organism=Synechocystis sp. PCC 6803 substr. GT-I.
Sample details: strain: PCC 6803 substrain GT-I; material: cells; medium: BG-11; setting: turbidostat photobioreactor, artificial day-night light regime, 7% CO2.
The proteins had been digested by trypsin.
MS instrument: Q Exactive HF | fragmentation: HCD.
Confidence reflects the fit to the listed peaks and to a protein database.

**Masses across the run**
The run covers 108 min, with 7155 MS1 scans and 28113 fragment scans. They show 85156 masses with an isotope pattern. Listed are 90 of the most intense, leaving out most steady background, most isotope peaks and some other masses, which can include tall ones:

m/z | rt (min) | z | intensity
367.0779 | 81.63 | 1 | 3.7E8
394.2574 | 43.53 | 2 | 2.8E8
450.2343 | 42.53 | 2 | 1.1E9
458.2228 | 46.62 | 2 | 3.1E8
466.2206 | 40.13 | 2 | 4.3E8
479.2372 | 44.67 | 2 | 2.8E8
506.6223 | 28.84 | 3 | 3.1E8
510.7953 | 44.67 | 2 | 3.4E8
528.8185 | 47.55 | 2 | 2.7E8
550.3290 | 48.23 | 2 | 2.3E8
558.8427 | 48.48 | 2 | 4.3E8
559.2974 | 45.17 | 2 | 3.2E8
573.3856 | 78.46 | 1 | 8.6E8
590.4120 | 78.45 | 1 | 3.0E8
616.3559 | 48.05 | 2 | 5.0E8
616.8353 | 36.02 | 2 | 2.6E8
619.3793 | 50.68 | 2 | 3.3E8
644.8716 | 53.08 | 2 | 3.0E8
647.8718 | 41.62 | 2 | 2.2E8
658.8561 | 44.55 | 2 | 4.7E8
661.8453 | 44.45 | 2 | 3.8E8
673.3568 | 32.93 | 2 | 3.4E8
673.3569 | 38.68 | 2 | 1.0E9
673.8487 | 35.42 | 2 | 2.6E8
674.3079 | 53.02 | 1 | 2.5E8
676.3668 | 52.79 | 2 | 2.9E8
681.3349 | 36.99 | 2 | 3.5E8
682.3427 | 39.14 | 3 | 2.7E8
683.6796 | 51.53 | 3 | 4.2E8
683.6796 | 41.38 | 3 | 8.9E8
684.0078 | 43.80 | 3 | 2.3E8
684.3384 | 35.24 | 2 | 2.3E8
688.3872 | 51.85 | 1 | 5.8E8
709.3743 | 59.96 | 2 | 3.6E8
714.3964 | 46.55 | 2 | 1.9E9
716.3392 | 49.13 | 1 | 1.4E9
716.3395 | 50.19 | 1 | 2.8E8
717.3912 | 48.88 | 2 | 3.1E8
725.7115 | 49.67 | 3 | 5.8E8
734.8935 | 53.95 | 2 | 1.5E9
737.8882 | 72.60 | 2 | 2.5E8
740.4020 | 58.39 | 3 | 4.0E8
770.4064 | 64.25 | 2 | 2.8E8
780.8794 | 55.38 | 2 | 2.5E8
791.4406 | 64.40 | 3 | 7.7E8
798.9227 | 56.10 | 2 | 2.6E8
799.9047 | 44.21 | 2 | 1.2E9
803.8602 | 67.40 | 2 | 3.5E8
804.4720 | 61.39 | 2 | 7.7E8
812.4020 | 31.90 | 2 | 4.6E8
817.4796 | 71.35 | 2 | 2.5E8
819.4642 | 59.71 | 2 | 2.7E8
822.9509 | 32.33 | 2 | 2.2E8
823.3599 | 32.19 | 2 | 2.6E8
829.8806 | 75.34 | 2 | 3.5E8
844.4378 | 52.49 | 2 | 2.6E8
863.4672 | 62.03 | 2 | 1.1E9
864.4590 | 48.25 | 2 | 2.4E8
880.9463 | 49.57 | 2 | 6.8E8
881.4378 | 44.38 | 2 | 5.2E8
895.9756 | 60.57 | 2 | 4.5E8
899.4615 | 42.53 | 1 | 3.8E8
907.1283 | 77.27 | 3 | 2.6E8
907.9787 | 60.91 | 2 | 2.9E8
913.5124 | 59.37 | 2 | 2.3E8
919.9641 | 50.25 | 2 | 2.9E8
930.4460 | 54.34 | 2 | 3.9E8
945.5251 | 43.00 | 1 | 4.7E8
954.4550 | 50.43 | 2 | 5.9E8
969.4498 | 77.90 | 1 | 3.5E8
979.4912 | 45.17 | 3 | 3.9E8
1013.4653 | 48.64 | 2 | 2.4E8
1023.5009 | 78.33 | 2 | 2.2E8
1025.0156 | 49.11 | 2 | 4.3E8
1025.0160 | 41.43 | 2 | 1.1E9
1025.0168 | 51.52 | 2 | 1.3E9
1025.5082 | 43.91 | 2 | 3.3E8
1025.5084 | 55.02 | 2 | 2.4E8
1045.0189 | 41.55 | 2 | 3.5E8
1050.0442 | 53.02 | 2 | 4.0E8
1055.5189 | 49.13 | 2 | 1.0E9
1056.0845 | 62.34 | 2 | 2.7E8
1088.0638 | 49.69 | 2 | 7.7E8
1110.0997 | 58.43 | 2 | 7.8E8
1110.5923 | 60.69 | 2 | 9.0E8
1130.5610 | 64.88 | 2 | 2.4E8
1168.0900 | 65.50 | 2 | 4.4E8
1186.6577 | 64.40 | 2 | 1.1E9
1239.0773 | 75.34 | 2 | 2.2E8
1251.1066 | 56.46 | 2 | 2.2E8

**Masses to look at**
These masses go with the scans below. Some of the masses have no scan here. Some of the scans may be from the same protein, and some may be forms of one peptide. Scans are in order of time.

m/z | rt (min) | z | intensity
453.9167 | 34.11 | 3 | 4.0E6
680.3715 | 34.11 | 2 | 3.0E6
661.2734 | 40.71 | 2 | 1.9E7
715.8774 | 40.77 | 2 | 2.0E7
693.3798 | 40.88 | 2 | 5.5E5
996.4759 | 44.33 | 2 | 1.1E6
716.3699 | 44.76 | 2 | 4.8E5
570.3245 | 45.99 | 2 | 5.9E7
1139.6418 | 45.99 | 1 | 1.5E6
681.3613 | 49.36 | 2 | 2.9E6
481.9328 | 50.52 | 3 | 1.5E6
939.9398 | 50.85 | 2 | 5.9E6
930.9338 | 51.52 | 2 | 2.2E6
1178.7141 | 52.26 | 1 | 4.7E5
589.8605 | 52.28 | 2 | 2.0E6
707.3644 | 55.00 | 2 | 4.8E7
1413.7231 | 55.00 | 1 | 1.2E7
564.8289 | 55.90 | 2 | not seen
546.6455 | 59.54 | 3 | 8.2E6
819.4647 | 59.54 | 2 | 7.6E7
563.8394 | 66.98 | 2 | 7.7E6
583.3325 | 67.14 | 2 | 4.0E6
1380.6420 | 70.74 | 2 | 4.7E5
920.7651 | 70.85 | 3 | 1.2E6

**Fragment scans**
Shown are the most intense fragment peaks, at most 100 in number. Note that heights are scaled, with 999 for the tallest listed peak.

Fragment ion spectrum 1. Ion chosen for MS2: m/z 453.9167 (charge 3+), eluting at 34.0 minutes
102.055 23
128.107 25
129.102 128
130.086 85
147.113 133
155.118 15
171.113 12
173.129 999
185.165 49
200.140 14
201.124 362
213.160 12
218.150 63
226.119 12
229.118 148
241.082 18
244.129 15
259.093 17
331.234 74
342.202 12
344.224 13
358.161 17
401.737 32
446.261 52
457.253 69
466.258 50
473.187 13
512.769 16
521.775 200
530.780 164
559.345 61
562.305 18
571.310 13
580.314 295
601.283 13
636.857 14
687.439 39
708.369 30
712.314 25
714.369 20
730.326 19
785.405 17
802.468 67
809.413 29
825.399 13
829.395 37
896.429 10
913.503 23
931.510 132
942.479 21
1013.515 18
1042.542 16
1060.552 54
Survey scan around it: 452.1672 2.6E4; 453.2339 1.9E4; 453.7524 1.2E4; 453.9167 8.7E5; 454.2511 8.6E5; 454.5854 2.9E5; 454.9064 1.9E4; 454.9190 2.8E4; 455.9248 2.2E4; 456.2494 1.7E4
Sequence: SLVEEDKLDLAK
Assignment confidence: 99%
Protein: Phosphoglycerate kinase (pgk, P74421)
What each peak is: 102.055 E immonium, 129.102 y1-18, 130.086 y1-17, 147.113 y1, 173.129 a2, 185.165 internal LV-28, 200.140 y2-18, 201.124 b2, 213.160 internal LV, 218.150 y2, 229.118 internal VE, 241.082 internal EE-18, 244.129 internal DK, 259.093 internal EE, 331.234 y3, 342.202 internal LVE, 344.224 y6^2, 358.161 internal VEE, 401.737 y7^2, 446.261 y4, 457.253 y8-18^2, 466.258 y8^2, 473.187 internal VEED, 521.775 y9-18^2, 530.780 y9^2, 559.345 y5, 571.310 y10-18^2, 580.314 y10^2, 636.857 y11^2, 687.439 y6, 802.468 y7, 913.503 y8-18, 931.510 y8, 1042.542 y9-18, 1060.552 y9

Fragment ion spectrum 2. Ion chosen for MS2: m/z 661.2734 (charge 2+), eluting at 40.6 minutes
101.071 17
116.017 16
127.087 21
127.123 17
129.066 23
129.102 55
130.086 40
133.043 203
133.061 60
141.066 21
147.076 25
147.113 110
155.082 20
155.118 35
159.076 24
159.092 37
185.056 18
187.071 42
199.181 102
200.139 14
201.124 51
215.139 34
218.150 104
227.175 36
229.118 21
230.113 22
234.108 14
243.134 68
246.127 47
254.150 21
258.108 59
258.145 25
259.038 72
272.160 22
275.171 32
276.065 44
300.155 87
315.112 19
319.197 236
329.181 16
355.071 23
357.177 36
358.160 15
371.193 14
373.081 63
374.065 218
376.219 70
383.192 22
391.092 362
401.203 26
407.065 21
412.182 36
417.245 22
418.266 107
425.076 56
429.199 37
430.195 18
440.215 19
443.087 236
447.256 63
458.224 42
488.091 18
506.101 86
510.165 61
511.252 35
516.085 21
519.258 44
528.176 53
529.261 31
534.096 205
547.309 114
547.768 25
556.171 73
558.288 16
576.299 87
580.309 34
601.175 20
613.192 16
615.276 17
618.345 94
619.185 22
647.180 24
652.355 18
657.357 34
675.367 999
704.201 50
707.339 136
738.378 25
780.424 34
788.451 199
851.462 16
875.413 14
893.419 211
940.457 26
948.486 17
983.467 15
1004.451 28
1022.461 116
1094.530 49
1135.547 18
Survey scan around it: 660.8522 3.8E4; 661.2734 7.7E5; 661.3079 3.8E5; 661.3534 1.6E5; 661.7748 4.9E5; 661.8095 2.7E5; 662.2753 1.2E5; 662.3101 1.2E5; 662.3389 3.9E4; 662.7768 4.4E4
Sequence: C[Pyro-carbamidomethyl]DDC[Carbamidomethyl]IGAEVTAK
Assignment confidence: 75%
Protein: Phosphoglycerate kinase (pgk, P74421), if the peptide is right
What each peak is: 101.071 internal GA-28, 116.017 a1, 129.066 internal GA, 129.102 y1-18, 130.086 y1-17, 133.043 C(cam) immonium, 147.113 y1, 200.139 y2-18, 201.124 y2-17, 218.150 y2, 229.118 internal EV, 254.150 internal VTA-18, 258.108 internal GAE, 259.038 b2, 272.160 internal VTA, 276.065 internal DC[Carbamidomethyl], 300.155 internal AEV, 319.197 y3, 329.181 y7-18^2, 357.177 internal GAEV, 371.193 internal IGAE, 374.065 b3, 391.092 internal DDC[Carbamidomethyl], 401.203 internal AEVT, 418.266 y4, 506.101 a4, 516.085 b4-18, 534.096 b4, 547.309 y5, 618.345 y6, 619.185 a5, 647.180 b5, 657.357 y7-18, 675.367 y7, 704.201 b6, 788.451 y8, 948.486 y9

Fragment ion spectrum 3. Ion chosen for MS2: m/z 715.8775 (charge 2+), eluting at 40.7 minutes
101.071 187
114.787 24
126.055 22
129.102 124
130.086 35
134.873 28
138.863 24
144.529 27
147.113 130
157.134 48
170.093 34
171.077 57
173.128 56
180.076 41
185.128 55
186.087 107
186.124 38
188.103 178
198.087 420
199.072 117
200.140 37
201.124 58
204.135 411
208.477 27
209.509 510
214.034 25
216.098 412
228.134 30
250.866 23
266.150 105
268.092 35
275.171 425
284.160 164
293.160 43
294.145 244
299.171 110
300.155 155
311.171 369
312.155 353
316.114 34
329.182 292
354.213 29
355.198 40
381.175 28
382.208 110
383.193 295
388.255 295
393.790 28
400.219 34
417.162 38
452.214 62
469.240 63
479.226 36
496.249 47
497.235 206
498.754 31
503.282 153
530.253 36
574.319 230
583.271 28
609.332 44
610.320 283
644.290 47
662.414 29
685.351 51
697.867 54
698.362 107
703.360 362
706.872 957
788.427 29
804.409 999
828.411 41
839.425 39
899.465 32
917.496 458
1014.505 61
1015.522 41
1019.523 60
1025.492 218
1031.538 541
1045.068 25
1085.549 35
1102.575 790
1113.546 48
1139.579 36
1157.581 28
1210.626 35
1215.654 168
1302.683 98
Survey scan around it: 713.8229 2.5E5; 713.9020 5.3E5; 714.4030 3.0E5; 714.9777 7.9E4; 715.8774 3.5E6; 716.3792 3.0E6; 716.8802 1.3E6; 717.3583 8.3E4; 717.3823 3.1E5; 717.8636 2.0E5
Sequence: QSIANLTEADLAGK
Assignment confidence: 99%
Protein: Phosphoglycerate kinase (pgk, P74421)
What each peak is: 101.071 a1, 129.102 y1-18, 130.086 y1-17, 147.113 y1, 157.134 internal IA-28, 173.128 internal SI-28, 185.128 internal IA, 186.087 internal AN, 186.124 y2-18, 188.103 a2, 198.087 b2-18, 199.072 b2-17, 200.140 internal NL-28, 201.124 internal SI, 204.135 y2, 216.098 b2, 228.134 internal NL, 275.171 y3, 299.171 internal IAN, 300.155 internal ADL, 311.171 b3-18, 312.155 b3-17, 316.114 internal EAD, 329.182 b3, 382.208 b4-18, 383.193 b4-17, 388.255 y4, 400.219 b4, 417.162 internal TEAD, 496.249 b5-18, 497.235 b5-17, 503.282 y5, 574.319 y6, 609.332 b6-18, 610.320 b6-17, 685.351 y7-18, 703.360 y7, 706.872 precursor-18^2, 804.409 y8, 839.425 b8-18, 917.496 y9, 1014.505 y10-17, 1025.492 b10-18, 1031.538 y10, 1085.549 y11-17, 1102.575 y11, 1215.654 y12, 1302.683 y13

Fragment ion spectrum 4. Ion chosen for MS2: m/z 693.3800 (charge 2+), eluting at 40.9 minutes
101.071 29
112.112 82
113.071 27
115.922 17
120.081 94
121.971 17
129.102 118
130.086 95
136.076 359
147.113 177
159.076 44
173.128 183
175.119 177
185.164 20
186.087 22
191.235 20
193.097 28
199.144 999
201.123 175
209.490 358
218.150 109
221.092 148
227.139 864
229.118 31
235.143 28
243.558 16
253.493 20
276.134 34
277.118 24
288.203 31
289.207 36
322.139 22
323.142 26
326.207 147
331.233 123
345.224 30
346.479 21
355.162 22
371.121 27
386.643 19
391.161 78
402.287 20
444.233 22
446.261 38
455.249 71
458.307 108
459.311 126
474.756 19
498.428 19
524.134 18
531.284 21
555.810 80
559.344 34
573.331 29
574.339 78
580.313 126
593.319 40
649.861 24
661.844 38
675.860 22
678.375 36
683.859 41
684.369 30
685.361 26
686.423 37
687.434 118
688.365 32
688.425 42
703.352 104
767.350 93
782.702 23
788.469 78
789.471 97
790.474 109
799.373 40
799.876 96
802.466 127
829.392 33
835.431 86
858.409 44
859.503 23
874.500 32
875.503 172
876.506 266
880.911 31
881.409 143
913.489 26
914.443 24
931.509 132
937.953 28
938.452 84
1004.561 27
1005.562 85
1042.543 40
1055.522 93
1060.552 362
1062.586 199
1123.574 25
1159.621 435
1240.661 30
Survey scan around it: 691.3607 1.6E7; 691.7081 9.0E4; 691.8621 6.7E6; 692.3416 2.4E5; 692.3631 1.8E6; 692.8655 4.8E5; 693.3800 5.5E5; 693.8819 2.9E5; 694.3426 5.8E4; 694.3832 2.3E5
Relative to scan 1, the neutral mass is about 26.02 Da heavier. Shared peaks include scan 1's y3, y4, y5, y6, y7, y8, y9 and y10^2. Moved by the same mass: that scan's b2 to 227.139.
Sequence: [Delta:H(2)C(2)]-SLVEEDKLDLAK
Assignment confidence: 65%
Protein: Phosphoglycerate kinase (pgk, P74421), if the peptide is right
What each peak is: 129.102 y1-18, 130.086 y1-17, 147.113 y1, 199.144 a2, 201.123 y2-17, 218.150 y2, 227.139 b2, 229.118 internal VE, 326.207 b3, 331.233 y3, 446.261 y4, 455.249 b4, 559.344 y5, 580.313 y10^2, 684.369 precursor-18^2, 687.434 y6, 802.466 y7, 931.509 y8, 1042.543 y9-18, 1055.522 b9, 1060.552 y9, 1159.621 y10

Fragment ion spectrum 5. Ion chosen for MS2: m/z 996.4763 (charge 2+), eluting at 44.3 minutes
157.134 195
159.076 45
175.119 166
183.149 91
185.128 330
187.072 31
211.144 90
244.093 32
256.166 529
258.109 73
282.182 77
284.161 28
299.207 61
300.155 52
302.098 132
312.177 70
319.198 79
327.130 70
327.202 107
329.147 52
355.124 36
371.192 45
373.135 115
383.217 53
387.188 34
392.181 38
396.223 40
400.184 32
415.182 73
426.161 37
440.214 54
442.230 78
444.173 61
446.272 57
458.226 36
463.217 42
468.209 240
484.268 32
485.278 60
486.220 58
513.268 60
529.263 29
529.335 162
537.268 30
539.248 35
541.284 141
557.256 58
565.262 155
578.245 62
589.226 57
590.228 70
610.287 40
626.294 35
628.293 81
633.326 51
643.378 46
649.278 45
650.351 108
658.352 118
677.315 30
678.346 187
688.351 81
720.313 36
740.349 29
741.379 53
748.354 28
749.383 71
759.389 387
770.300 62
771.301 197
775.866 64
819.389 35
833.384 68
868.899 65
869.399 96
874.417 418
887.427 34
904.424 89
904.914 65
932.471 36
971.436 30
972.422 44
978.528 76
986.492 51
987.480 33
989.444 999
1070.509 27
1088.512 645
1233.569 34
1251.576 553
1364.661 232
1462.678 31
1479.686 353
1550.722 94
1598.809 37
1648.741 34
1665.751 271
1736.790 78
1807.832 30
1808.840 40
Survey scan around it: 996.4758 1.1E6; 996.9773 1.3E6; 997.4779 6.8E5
Sequence: ALAAN[Deamidated]ADLYVN[Deamidated]DAFGTAHR
Assignment confidence: 99%
Protein: Phosphoglycerate kinase (pgk, P74421)
What each peak is: 157.134 a2, 159.076 internal GT, 175.119 y1, 185.128 b2, 187.072 internal AN[Deamidated], 256.166 b3, 258.109 internal AAN[Deamidated], 299.207 a4, 300.155 internal ADL, 302.098 internal N[Deamidated]AD, 312.177 y2, 327.202 b4, 329.147 internal AAN[Deamidated]A, 371.192 internal LAAN[Deamidated], 373.135 internal AN[Deamidated]AD, 383.217 y3, 392.181 internal DLY, 415.182 internal N[Deamidated]ADL, 442.230 b5, 463.217 internal ADLY, 484.268 y4, 486.220 y9-18^2, 513.268 b6, 541.284 y5, 610.287 b7-18, 626.294 y11^2, 628.293 b7, 688.351 y6, 740.349 y13^2, 741.379 b8, 759.389 y7, 775.866 y14^2, 833.384 y15^2, 868.899 y16^2, 869.399 y16^2+i, 874.417 y8, 971.436 y9-18, 972.422 y9-17, 986.492 b10-17, 987.480 precursor-18^2, 989.444 y9, 1070.509 y10-18, 1088.512 y10, 1233.569 b12, 1251.576 y11, 1364.661 y12, 1479.686 y13, 1550.722 y14, 1665.751 y15, 1736.790 y16, 1807.832 y17, 1808.840 y17+i

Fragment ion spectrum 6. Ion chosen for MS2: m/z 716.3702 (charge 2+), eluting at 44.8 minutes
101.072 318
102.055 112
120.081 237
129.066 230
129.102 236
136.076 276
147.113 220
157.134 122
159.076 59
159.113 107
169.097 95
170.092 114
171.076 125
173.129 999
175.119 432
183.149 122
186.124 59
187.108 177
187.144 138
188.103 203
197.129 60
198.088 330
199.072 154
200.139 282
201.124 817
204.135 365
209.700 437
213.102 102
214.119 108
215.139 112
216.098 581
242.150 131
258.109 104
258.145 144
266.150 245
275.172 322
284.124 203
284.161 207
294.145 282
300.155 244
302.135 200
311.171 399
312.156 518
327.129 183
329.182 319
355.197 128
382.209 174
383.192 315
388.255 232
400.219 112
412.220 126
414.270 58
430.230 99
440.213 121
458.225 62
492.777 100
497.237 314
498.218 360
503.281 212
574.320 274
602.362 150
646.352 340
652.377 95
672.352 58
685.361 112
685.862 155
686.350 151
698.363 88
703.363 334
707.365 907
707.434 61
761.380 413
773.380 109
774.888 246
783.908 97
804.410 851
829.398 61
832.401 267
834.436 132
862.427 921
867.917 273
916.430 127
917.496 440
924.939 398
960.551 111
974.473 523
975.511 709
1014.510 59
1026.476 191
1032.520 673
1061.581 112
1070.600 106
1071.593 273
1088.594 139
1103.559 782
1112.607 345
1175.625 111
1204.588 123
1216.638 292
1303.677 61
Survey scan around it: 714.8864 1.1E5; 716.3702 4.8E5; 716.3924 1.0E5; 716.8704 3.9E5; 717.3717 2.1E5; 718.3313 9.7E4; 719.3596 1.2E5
Against scan 3, this peptide measures about 0.99 Da heavier. Shared peaks include that scan's y2, y3, y4, y5, y6, y7, y8 and y9. Moved by the same mass: scan 3's y10 to 1032.520, y11 to 1103.559, y12 to 1216.638, y13 to 1303.677.
Sequence: QSIAN[Deamidated]LTEADLAGK
Assignment confidence: 99%
Protein: Phosphoglycerate kinase (pgk, P74421)
What each peak is: 101.072 a1, 102.055 E immonium, 129.066 internal AG, 129.102 y1-18, 147.113 y1, 173.129 internal SI-28, 186.124 y2-18, 187.108 y2-17, 187.144 internal LT-28, 188.103 a2, 197.129 internal LT-18, 198.088 b2-18, 199.072 b2-17, 201.124 internal SI, 204.135 y2, 215.139 internal LT, 216.098 b2, 242.150 internal LAG, 258.145 y3-17, 275.172 y3, 284.124 internal TEA-18, 300.155 internal IAN[Deamidated], 302.135 internal TEA, 311.171 b3-18, 312.156 b3-17, 329.182 b3, 382.209 b4-18, 383.192 b4-17, 388.255 y4, 400.219 b4, 497.237 b5-18, 498.218 b5-17, 503.281 y5, 574.320 y6, 703.363 y7, 707.365 precursor-18^2, 804.410 y8, 917.496 y9, 1014.510 y10-18, 1026.476 b10-18, 1032.520 y10, 1103.559 y11, 1216.638 y12, 1303.677 y13

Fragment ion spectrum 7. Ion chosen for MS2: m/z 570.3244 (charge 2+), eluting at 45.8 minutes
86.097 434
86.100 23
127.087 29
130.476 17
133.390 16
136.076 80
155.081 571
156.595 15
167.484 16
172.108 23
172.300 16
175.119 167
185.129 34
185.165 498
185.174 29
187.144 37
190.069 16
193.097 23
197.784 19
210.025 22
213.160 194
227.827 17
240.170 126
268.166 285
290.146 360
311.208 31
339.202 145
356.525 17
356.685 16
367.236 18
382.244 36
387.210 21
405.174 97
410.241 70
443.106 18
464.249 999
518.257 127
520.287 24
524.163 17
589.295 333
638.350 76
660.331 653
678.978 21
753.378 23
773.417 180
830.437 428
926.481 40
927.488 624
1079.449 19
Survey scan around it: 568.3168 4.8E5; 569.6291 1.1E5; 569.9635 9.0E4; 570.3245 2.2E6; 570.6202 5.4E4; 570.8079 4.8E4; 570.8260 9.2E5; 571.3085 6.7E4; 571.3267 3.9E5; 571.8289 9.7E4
Sequence: VLPGIAALDDR
Assignment confidence: 99%
Protein: Phosphoglycerate kinase (pgk, P74421)
What each peak is: 86.097 L/I immonium, 127.087 internal PG-28, 155.081 internal PG, 175.119 y1, 185.129 internal IA, 185.165 a2, 213.160 b2, 268.166 internal LPG, 290.146 y2, 339.202 internal PGIA, 367.236 b4, 387.210 y7^2, 405.174 y3, 410.241 internal PGIAA, 464.249 y9^2, 518.257 y4, 589.295 y5, 660.331 y6, 773.417 y7, 830.437 y8, 927.488 y9

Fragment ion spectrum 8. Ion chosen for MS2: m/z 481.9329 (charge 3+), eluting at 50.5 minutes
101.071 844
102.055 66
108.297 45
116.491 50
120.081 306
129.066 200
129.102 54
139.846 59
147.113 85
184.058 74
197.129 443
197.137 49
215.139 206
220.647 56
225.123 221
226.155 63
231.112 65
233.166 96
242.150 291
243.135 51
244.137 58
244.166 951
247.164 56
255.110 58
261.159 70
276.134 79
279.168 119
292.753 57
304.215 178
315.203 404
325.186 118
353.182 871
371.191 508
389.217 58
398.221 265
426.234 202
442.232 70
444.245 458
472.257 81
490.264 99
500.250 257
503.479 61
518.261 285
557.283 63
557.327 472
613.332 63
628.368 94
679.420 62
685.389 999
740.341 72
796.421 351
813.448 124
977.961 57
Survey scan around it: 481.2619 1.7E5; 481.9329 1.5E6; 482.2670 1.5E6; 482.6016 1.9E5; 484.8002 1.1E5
Sequence: ELQFLQGAIEAPK
Assignment confidence: 99%
Protein: Phosphoglycerate kinase (pgk, P74421)
What each peak is: 101.071 Q immonium, 102.055 a1, 120.081 F immonium, 129.066 internal GA, 129.102 y1-18, 147.113 y1, 215.139 a2, 225.123 b2-18, 226.155 y2-18, 233.166 internal FL-28, 242.150 internal LQ, 243.135 b2, 244.166 y2, 261.159 internal FL, 276.134 internal QF, 279.168 y5^2, 315.203 y3, 353.182 b3-18, 371.191 b3, 389.217 internal LQF, 398.221 y8-18^2, 426.234 y4-18, 444.245 y4, 490.264 a4, 500.250 b4-18, 518.261 b4, 557.327 y5, 613.332 b5-18, 628.368 y6, 685.389 y7, 796.421 y8-17, 813.448 y8

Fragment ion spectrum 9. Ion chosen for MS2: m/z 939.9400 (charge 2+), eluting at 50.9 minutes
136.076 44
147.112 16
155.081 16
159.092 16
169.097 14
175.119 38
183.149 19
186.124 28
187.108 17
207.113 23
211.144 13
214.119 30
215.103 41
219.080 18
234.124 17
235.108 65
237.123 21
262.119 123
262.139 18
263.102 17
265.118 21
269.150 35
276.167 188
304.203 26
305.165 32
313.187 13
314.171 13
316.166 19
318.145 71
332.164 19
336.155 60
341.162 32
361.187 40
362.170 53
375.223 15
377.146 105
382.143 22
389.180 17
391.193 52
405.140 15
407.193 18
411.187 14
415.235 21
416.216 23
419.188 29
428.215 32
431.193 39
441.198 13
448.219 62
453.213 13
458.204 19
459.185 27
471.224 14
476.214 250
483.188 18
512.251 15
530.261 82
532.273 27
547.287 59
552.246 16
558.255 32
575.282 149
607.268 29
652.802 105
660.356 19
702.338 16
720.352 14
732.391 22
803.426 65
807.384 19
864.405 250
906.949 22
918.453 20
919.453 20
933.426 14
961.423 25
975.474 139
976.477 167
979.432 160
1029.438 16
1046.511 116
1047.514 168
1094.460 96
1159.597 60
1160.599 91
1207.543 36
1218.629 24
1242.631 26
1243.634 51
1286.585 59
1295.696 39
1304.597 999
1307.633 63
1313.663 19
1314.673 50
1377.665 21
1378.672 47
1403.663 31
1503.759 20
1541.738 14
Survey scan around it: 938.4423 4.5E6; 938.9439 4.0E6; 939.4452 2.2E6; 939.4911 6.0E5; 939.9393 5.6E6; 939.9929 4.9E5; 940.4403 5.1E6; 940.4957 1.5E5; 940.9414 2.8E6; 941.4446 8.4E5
Sequence: VDFNVPLDN[Deamidated]GSITDDTR
Assignment confidence: 99%
Protein: Phosphoglycerate kinase (pgk, P74421)
What each peak is: 175.119 y1, 183.149 internal PL-28, 186.124 internal NV-28, 187.108 a2, 211.144 internal PL, 214.119 internal NV, 215.103 b2, 234.124 internal FN-28, 235.108 internal DF-28, 262.119 internal FN, 263.102 internal DF, 276.167 y2, 361.187 internal FNV, 362.170 b3, 377.146 internal DFN, 391.193 y3, 441.198 internal PLDN[Deamidated], 448.219 a4, 458.204 b4-18, 459.185 b4-17, 476.214 b4, 547.287 a5, 558.255 b5-17, 575.282 b5, 607.268 y5, 652.802 y12^2, 702.338 y13^2, 720.352 y6, 807.384 y7, 864.405 y8, 961.423 y9-18, 979.432 y9, 1094.460 y10, 1207.543 y11, 1286.585 y12-18, 1304.597 y12, 1403.663 y13

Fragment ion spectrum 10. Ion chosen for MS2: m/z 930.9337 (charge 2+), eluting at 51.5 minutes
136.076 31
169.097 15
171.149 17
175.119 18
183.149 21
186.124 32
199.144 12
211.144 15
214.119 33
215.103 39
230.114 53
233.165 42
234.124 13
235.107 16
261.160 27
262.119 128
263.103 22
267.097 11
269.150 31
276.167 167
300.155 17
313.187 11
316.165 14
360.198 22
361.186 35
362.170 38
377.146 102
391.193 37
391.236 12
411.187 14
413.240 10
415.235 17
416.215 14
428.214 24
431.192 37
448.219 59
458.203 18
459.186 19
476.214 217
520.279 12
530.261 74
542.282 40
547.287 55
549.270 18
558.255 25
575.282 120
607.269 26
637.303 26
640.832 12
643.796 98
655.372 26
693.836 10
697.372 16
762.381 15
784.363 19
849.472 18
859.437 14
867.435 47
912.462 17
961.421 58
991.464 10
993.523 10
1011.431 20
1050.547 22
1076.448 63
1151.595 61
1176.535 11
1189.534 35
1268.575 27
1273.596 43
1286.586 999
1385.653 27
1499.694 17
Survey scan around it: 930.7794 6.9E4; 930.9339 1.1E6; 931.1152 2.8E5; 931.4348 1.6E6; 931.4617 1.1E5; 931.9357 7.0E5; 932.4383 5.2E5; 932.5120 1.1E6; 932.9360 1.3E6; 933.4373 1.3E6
Against scan 9, the neutral mass is about 18.01 Da lighter. Recurring here: scan 9's b2, b3, b4, b5, y1, y2, y3 and y5. Moved by the same mass, divided by the ion's charge: scan 9's y9 to 961.421, y10 to 1076.448, y11 to 1189.534, y12 to 1286.586, y12^2 to 643.796.
Sequence: VDFNVPLDN[Ammonia-loss]GSITDDTR
Assignment confidence: 70%
Protein: Phosphoglycerate kinase (pgk, P74421), if the peptide is right
What each peak is: 175.119 y1, 183.149 internal PL-28, 186.124 internal NV-28, 211.144 internal PL, 214.119 internal NV, 215.103 b2, 234.124 internal FN-28, 235.107 internal DF-28, 262.119 internal FN, 263.103 internal DF, 276.167 y2, 361.186 internal FNV, 362.170 b3, 377.146 internal DFN, 391.193 y3, 448.219 a4, 458.203 b4-18, 459.186 b4-17, 476.214 b4, 547.287 a5, 558.255 b5-17, 575.282 b5, 607.269 y5, 643.796 y12^2, 961.421 y9, 1076.448 y10, 1189.534 y11, 1268.575 y12-18, 1286.586 y12, 1385.653 y13, 1499.694 y14

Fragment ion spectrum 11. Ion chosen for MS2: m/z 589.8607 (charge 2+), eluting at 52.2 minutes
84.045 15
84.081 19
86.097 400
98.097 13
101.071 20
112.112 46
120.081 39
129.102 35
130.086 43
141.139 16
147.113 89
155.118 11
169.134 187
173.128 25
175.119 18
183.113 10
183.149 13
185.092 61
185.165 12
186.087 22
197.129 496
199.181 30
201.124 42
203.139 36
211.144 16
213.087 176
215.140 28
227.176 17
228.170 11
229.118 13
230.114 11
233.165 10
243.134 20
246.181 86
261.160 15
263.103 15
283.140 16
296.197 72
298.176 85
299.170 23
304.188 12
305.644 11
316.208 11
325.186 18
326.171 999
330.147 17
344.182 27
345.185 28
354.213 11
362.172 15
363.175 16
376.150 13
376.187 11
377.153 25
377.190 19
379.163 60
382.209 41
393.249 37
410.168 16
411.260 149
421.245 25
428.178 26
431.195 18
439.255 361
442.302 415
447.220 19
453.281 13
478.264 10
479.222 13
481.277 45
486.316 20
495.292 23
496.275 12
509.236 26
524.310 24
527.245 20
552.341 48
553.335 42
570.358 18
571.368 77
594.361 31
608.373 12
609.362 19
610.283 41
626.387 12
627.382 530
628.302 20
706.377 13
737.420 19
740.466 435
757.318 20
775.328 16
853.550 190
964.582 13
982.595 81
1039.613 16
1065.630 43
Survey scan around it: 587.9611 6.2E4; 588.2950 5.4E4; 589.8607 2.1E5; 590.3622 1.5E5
Sequence: [Delta:H(2)C(2)]-LGELLGQPVVK
Assignment confidence: 85%
Protein: Phosphoglycerate kinase (pgk, P74421)
What each peak is: 84.045 E-18 immonium, 84.081 K-17 immonium, 86.097 L/I immonium, 101.071 Q immonium, 112.112 a1, 129.102 y1-18, 130.086 y1-17, 147.113 y1, 169.134 a2, 186.087 internal GQ, 197.129 b2, 199.181 internal LL-28, 215.140 internal EL-28, 227.176 internal LL, 228.170 y2-18, 243.134 internal EL, 246.181 y2, 283.140 internal GQP, 296.197 internal PVV, 298.176 a3, 299.170 internal LGQ, 325.186 internal QPV, 326.171 b3, 382.209 internal GQPV, 411.260 a4, 421.245 b4-18, 439.255 b4, 442.302 y4, 552.341 b5, 553.335 y5-17, 570.358 y5, 609.362 b6, 627.382 y6, 737.420 b7, 740.466 y7, 853.550 y8, 964.582 y9-18, 982.595 y9, 1039.613 y10

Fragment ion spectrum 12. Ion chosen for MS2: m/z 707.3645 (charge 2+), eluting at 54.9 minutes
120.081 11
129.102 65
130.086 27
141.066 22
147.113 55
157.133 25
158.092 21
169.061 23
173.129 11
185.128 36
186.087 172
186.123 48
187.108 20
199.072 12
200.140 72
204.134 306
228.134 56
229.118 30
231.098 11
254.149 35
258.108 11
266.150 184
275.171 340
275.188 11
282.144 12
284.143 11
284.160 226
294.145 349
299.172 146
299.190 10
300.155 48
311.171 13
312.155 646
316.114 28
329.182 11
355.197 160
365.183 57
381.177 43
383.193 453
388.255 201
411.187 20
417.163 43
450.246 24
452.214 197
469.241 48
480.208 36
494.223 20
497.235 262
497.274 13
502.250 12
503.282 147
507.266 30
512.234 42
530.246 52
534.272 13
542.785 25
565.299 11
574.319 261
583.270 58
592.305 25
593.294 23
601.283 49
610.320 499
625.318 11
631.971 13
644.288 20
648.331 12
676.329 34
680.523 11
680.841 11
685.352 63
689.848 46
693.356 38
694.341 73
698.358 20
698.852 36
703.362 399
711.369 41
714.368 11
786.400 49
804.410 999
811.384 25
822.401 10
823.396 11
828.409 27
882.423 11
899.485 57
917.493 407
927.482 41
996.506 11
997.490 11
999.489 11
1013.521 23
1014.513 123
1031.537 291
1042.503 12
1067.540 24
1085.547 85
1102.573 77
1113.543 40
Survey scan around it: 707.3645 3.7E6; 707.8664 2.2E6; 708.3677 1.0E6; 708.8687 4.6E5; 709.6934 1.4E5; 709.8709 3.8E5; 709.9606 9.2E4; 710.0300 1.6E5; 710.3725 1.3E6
Relative to scan 3, the neutral mass is about 17.03 Da lighter. Shared peaks include scan 3's y4, y5, y6, y7, y8, y9, y10 and y11. Moved by the same mass: scan 3's b2 to 199.072, b3 to 312.155, b4 to 383.193.
Sequence: [Gln->pyro-Glu]-QSIANLTEADLAGK
Assignment confidence: 99%
Protein: Phosphoglycerate kinase (pgk, P74421)
What each peak is: 129.102 y1-18, 130.086 y1-17, 147.113 y1, 157.133 internal IA-28, 158.092 internal AN-28, 185.128 internal IA, 186.087 internal AN, 186.123 y2-18, 187.108 y2-17, 199.072 b2, 200.140 internal NL-28, 204.134 y2, 228.134 internal NL, 229.118 internal DL, 231.098 internal TE, 275.171 y3, 284.160 a3, 294.145 b3-18, 299.172 internal IAN, 300.155 internal ADL, 311.171 internal NLT-18, 312.155 b3, 316.114 internal EAD, 329.182 internal NLT, 355.197 a4, 365.183 b4-18, 383.193 b4, 388.255 y4, 417.163 internal TEAD, 450.246 y9-18^2, 469.241 a5, 480.208 b5-17, 497.235 b5, 503.282 y5, 507.266 y10-18^2, 542.785 y11-18^2, 574.319 y6, 592.305 b6-18, 593.294 b6-17, 610.320 b6, 685.352 y7-18, 693.356 b7-18, 694.341 b7-17, 698.358 precursor-18^2, 698.852 precursor-17^2, 703.362 y7, 711.369 b7, 786.400 y8-18, 804.410 y8, 822.401 b8-18, 899.485 y9-18, 917.493 y9, 1013.521 y10-18, 1014.513 y10-17, 1031.537 y10, 1085.547 y11-17, 1102.573 y11

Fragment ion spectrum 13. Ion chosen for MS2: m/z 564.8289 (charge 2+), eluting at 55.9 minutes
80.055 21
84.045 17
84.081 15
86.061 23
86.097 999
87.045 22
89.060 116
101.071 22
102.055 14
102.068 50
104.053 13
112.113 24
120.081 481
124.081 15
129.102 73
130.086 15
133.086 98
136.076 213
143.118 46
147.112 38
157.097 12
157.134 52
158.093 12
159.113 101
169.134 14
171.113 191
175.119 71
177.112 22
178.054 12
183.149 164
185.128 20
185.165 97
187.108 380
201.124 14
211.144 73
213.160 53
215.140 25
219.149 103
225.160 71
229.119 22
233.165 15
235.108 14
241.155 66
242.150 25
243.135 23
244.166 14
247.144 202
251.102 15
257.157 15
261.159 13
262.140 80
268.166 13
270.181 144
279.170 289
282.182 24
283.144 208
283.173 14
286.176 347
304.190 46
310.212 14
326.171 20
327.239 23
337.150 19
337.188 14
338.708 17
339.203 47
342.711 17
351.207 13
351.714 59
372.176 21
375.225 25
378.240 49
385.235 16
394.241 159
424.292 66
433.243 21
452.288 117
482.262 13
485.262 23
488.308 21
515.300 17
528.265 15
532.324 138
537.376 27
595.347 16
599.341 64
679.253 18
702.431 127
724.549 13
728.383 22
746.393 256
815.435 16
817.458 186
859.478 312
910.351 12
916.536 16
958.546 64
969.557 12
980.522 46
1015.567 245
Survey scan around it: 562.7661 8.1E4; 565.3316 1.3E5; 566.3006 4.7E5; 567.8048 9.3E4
Sequence: IGVIET[Formyl]LLDK
Assignment confidence: 90%
Protein: Phosphoglycerate kinase (pgk, P74421)
What each peak is: 84.045 E-18 immonium, 84.081 K-17 immonium, 86.097 L/I immonium, 102.055 E immonium, 129.102 y1-18, 130.086 y1-17, 143.118 a2, 147.112 y1, 171.113 b2, 262.140 y2, 270.181 b3, 372.176 internal IET[Formyl], 375.225 y3, 485.262 internal IET[Formyl]L, 488.308 y4, 599.341 y5-18, 728.383 y6-18, 746.393 y6, 859.478 y7, 958.546 y8, 1015.567 y9

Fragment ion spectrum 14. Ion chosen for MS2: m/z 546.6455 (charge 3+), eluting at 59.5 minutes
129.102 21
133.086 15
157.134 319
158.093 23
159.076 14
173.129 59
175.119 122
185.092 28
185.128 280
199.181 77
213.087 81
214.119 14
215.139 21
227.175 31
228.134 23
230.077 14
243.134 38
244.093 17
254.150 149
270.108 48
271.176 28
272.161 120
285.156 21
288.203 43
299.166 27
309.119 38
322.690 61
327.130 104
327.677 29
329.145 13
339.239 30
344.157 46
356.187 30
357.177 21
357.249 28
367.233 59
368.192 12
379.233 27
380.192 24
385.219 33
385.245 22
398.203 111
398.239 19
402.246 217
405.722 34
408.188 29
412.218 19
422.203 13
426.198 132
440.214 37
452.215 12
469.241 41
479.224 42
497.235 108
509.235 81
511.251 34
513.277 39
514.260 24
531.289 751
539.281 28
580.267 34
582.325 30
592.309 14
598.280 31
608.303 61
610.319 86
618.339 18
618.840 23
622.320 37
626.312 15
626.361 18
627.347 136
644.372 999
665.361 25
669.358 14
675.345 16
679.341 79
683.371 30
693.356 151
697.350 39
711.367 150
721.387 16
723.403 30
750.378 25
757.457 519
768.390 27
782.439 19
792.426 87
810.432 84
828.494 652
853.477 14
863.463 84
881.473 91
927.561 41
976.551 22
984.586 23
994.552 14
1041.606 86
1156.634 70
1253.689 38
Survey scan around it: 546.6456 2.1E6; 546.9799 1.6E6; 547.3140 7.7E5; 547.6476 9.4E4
Sequence: IASLPN[Deamidated]GGVALLENLR
Assignment confidence: 99%
Protein: Phosphoglycerate kinase (pgk, P74421)
What each peak is: 157.134 a2, 158.093 y1-17, 159.076 internal AS, 175.119 y1, 185.092 internal PN[Deamidated]-28, 185.128 b2, 199.181 internal LL-28, 213.087 internal PN[Deamidated], 214.119 internal GGV, 215.139 internal LE-28, 227.175 internal LL, 228.134 internal NL, 230.077 internal N[Deamidated]GG, 243.134 internal LE, 244.093 internal EN, 254.150 b3-18, 270.108 internal PN[Deamidated]G, 271.176 y2-17, 272.161 b3, 285.156 internal GGVA, 288.203 y2, 322.690 y5^2, 327.130 internal PN[Deamidated]GG, 329.145 internal N[Deamidated]GGV, 357.177 internal LEN, 357.249 a4, 367.233 b4-18, 379.233 y6^2, 385.219 y3-17, 385.245 b4, 402.246 y3, 426.198 internal PN[Deamidated]GGV, 497.235 internal PN[Deamidated]GGVA, 513.277 y4-18, 514.260 y4-17, 531.289 y4, 618.339 y12-18^2, 618.840 y12-18^2+i, 626.361 y5-18, 627.347 y12^2, 644.372 y5, 683.371 a8, 693.356 b8-18, 711.367 b8, 757.457 y6, 782.439 a9, 792.426 b9-18, 810.432 b9, 828.494 y7, 853.477 a10, 863.463 b10-18, 881.473 b10, 927.561 y8, 976.551 b11-18, 984.586 y9, 994.552 b11, 1041.606 y10, 1156.634 y11, 1253.689 y12

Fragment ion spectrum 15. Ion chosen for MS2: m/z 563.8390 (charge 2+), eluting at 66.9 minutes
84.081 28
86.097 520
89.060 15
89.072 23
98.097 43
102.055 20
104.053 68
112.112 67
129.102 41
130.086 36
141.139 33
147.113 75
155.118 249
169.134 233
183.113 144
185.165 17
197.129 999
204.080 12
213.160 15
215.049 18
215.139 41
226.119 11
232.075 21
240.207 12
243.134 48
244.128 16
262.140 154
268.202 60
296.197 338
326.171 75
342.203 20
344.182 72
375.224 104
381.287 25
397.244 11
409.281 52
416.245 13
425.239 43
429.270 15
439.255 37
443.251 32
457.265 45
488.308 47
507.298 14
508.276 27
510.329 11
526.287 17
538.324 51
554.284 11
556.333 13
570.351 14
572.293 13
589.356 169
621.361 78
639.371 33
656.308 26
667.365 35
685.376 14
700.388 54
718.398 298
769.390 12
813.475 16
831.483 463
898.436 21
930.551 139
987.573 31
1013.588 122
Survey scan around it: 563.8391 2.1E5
Against scan 13, this peptide measures about 1.98 Da lighter. Shared peaks include that scan's y1, y2, y3 and y4.
Sequence: [Delta:H(2)C(2)]-IGVIETLLDK
Assignment confidence: 70%
Protein: Phosphoglycerate kinase (pgk, P74421), if the peptide is right
What each peak is: 84.081 K-17 immonium, 86.097 L/I immonium, 102.055 E immonium, 112.112 a1, 129.102 y1-18, 130.086 y1-17, 147.113 y1, 169.134 a2, 185.165 internal VI-28, 197.129 b2, 213.160 internal VI, 215.139 internal TL, 243.134 internal IE, 244.128 y2-18, 262.140 y2, 268.202 a3, 296.197 b3, 326.171 internal IET-18, 342.203 internal VIE, 344.182 internal IET, 375.224 y3, 381.287 a4, 409.281 b4, 416.245 y7^2, 443.251 internal VIET, 457.265 y8-17^2, 488.308 y4, 510.329 a5, 538.324 b5, 589.356 y5, 621.361 b6-18, 639.371 b6, 700.388 y6-18, 718.398 y6, 813.475 y7-18, 831.483 y7, 930.551 y8, 987.573 y9

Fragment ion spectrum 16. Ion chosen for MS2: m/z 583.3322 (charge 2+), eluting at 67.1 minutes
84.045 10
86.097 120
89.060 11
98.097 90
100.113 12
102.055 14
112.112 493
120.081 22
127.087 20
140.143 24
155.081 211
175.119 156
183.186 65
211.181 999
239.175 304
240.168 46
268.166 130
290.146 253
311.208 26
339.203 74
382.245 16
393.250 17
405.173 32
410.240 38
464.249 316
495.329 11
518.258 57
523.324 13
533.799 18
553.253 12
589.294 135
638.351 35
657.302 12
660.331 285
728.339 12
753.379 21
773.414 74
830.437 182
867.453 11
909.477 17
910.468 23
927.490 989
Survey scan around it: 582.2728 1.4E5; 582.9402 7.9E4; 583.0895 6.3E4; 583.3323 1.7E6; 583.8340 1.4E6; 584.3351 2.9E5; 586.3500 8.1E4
Compared with scan 7, the neutral mass is about 26.02 Da heavier. The peaks in common include that scan's y3, y4, y5, y6, y7, y8, y9 and y9^2. Moved by the same mass: that scan's b2 to 239.175, b4 to 393.250.
Sequence: [Delta:H(2)C(2)]-VLPGIAALDDR
Assignment confidence: 55%
Protein: Phosphoglycerate kinase (pgk, P74421), if the peptide is right
What each peak is: 86.097 L/I immonium, 98.097 a1, 127.087 internal PG-28, 155.081 internal PG, 175.119 y1, 211.181 a2, 239.175 b2, 268.166 internal LPG, 290.146 y2, 339.203 internal PGIA, 393.250 b4, 405.173 y3, 410.240 internal PGIAA, 464.249 y9^2, 518.258 y4, 523.324 internal PGIAAL, 589.294 y5, 660.331 y6, 773.414 y7, 830.437 y8, 909.477 y9-18, 910.468 y9-17, 927.490 y9

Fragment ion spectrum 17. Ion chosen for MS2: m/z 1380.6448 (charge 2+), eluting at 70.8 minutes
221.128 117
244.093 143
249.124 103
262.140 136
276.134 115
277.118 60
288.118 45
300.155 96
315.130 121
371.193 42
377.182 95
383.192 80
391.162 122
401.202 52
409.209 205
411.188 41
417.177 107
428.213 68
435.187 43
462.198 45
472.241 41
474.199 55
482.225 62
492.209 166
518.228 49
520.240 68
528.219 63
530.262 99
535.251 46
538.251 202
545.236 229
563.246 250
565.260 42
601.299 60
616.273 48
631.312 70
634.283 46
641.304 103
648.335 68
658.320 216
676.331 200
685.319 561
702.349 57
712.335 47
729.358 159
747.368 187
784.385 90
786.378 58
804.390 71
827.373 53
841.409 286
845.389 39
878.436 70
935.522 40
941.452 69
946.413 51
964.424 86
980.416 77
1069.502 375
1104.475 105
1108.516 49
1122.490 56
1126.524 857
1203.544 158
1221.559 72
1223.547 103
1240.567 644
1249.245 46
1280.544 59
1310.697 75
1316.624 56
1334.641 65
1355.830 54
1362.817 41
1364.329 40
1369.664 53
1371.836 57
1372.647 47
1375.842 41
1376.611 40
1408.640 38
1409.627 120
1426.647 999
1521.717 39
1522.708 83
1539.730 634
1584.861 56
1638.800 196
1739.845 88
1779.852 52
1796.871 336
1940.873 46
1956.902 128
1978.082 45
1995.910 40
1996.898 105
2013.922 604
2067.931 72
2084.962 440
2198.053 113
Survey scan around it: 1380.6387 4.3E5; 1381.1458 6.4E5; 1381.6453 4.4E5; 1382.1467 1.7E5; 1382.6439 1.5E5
Sequence: TFQDALAGC[Carbamidomethyl]GTVIWNGPMGVFEFDK
Assignment confidence: 99%
Protein: Phosphoglycerate kinase (pgk, P74421)
What each peak is: 221.128 a2, 244.093 internal QD, 249.124 b2, 262.140 y2, 276.134 internal FQ, 277.118 internal FE, 300.155 internal DAL, 315.130 internal QDA, 371.193 internal DALA, 377.182 b3, 391.162 internal FQD, 409.209 y3, 428.213 internal QDAL, 462.198 internal FQDA, 474.199 b4-18, 492.209 b4, 520.240 y4-18, 535.251 a5, 538.251 y4, 545.236 b5-18, 563.246 b5, 648.335 a6, 658.320 b6-18, 676.331 b6, 685.319 y5, 729.358 b7-18, 747.368 b7, 784.385 y6, 786.378 b8-18, 804.390 b8, 841.409 y7, 946.413 b9-18, 964.424 b9, 1069.502 y9, 1104.475 b11-18, 1108.516 y10-18, 1122.490 b11, 1126.524 y10, 1203.544 b12-18, 1221.559 b12, 1223.547 y11-17, 1240.567 y11, 1316.624 b13-18, 1334.641 b13, 1408.640 y12-18, 1409.627 y12-17, 1426.647 y12, 1521.717 y13-18, 1522.708 y13-17, 1539.730 y13, 1638.800 y14, 1739.845 y15, 1779.852 y16-17, 1796.871 y16, 1956.902 y17, 1995.910 y18-18, 1996.898 y18-17, 2013.922 y18, 2067.931 y19-17, 2084.962 y19, 2198.053 y20

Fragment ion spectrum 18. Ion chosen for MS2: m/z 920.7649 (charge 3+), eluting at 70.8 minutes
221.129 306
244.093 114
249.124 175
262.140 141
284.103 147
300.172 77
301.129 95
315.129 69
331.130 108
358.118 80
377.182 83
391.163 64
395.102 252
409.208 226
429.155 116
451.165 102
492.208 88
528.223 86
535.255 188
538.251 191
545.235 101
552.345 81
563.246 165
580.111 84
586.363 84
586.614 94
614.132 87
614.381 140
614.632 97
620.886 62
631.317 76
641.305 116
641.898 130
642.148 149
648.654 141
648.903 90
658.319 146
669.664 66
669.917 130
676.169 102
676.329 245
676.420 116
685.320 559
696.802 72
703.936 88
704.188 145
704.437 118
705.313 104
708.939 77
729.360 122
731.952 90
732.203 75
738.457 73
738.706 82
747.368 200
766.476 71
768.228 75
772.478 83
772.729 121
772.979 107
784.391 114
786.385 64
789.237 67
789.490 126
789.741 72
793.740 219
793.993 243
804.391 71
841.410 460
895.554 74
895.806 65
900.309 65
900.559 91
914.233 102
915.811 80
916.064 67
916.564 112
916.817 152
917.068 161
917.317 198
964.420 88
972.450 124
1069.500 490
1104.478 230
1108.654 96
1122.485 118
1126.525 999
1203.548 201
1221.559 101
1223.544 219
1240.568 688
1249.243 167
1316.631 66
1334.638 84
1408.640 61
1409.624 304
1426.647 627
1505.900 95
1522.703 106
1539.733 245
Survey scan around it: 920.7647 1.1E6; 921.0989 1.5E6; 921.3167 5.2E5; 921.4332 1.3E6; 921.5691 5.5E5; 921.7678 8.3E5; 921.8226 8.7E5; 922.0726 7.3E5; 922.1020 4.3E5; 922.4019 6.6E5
Same neutral mass as scan 17, at another charge and at about the same time. Recurring here: that scan's y5, y6, y7, y9, y10, y11, y12 and y13.
Sequence: TFQDALAGC[Carbamidomethyl]GTVIWNGPMGVFEFDK
Assignment confidence: 99%
Protein: Phosphoglycerate kinase (pgk, P74421)
What each peak is: 221.129 a2, 244.093 internal QD, 249.124 b2, 262.140 y2, 300.172 internal IW, 301.129 internal WN, 315.129 internal QDA, 377.182 b3, 391.163 internal FQD, 409.208 y3, 492.208 b4, 535.255 y9^2, 538.251 y4, 545.235 b5-18, 563.246 b5, 658.319 b6-18, 676.329 b6, 685.320 y5, 705.313 y12-17^2, 729.360 b7-18, 747.368 b7, 784.391 y6, 786.385 b8-18, 804.391 b8, 841.410 y7, 964.420 b9, 972.450 y8, 1069.500 y9, 1104.478 b11-18, 1122.485 b11, 1126.525 y10, 1203.548 b12-18, 1221.559 b12, 1223.544 y11-17, 1240.568 y11, 1316.631 b13-18, 1334.638 b13, 1408.640 y12-18, 1409.624 y12-17, 1426.647 y12, 1522.703 y13-17, 1539.733 y13

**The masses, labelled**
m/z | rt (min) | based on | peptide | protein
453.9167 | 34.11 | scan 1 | SLVEEDKLDLAK | pgk
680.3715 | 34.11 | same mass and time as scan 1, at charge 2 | SLVEEDKLDLAK | pgk
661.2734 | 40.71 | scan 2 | C[Pyro-carbamidomethyl]DDC[Carbamidomethyl]IGAEVTAK (uncertain) | pgk, if the peptide is right
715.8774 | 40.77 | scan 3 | QSIANLTEADLAGK | pgk
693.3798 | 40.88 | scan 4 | [Delta:H(2)C(2)]-SLVEEDKLDLAK (uncertain) | pgk, if the peptide is right
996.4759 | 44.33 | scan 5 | ALAAN[Deamidated]ADLYVN[Deamidated]DAFGTAHR | pgk
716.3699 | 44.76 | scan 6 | QSIAN[Deamidated]LTEADLAGK | pgk
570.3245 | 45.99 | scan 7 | VLPGIAALDDR | pgk
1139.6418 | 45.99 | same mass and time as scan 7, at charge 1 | VLPGIAALDDR | pgk
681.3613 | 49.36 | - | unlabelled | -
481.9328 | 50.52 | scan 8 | ELQFLQGAIEAPK | pgk
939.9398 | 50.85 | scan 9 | VDFNVPLDN[Deamidated]GSITDDTR | pgk
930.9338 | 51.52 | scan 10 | VDFNVPLDN[Ammonia-loss]GSITDDTR (uncertain) | pgk, if the peptide is right
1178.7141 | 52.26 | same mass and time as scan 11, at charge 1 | [Delta:H(2)C(2)]-LGELLGQPVVK | pgk
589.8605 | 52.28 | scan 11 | [Delta:H(2)C(2)]-LGELLGQPVVK | pgk
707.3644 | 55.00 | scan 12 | [Gln->pyro-Glu]-QSIANLTEADLAGK | pgk
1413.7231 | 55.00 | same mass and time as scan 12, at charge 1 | [Gln->pyro-Glu]-QSIANLTEADLAGK | pgk
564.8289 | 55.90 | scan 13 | IGVIET[Formyl]LLDK | pgk
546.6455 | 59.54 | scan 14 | IASLPN[Deamidated]GGVALLENLR | pgk
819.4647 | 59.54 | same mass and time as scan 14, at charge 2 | IASLPN[Deamidated]GGVALLENLR | pgk
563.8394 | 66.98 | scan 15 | [Delta:H(2)C(2)]-IGVIETLLDK (uncertain) | pgk, if the peptide is right
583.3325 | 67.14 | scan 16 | [Delta:H(2)C(2)]-VLPGIAALDDR (uncertain) | pgk, if the peptide is right
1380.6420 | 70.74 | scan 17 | TFQDALAGC[Carbamidomethyl]GTVIWNGPMGVFEFDK | pgk
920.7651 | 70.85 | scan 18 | TFQDALAGC[Carbamidomethyl]GTVIWNGPMGVFEFDK | pgk

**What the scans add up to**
- Scans 1, 3, 5, 6, 7, 8, 9, 11, 12, 13, 14, 17 and 18: 10 peptides of Phosphoglycerate kinase (pgk, P74421). These scans cover residues 5-18, 24-40, 84-94, 107-122, 137-155, 179-191, 207-216, 241-252, 307-331 and 391-401 of its 401 residues. Scans 2, 4, 10, 15 and 16 may belong here too.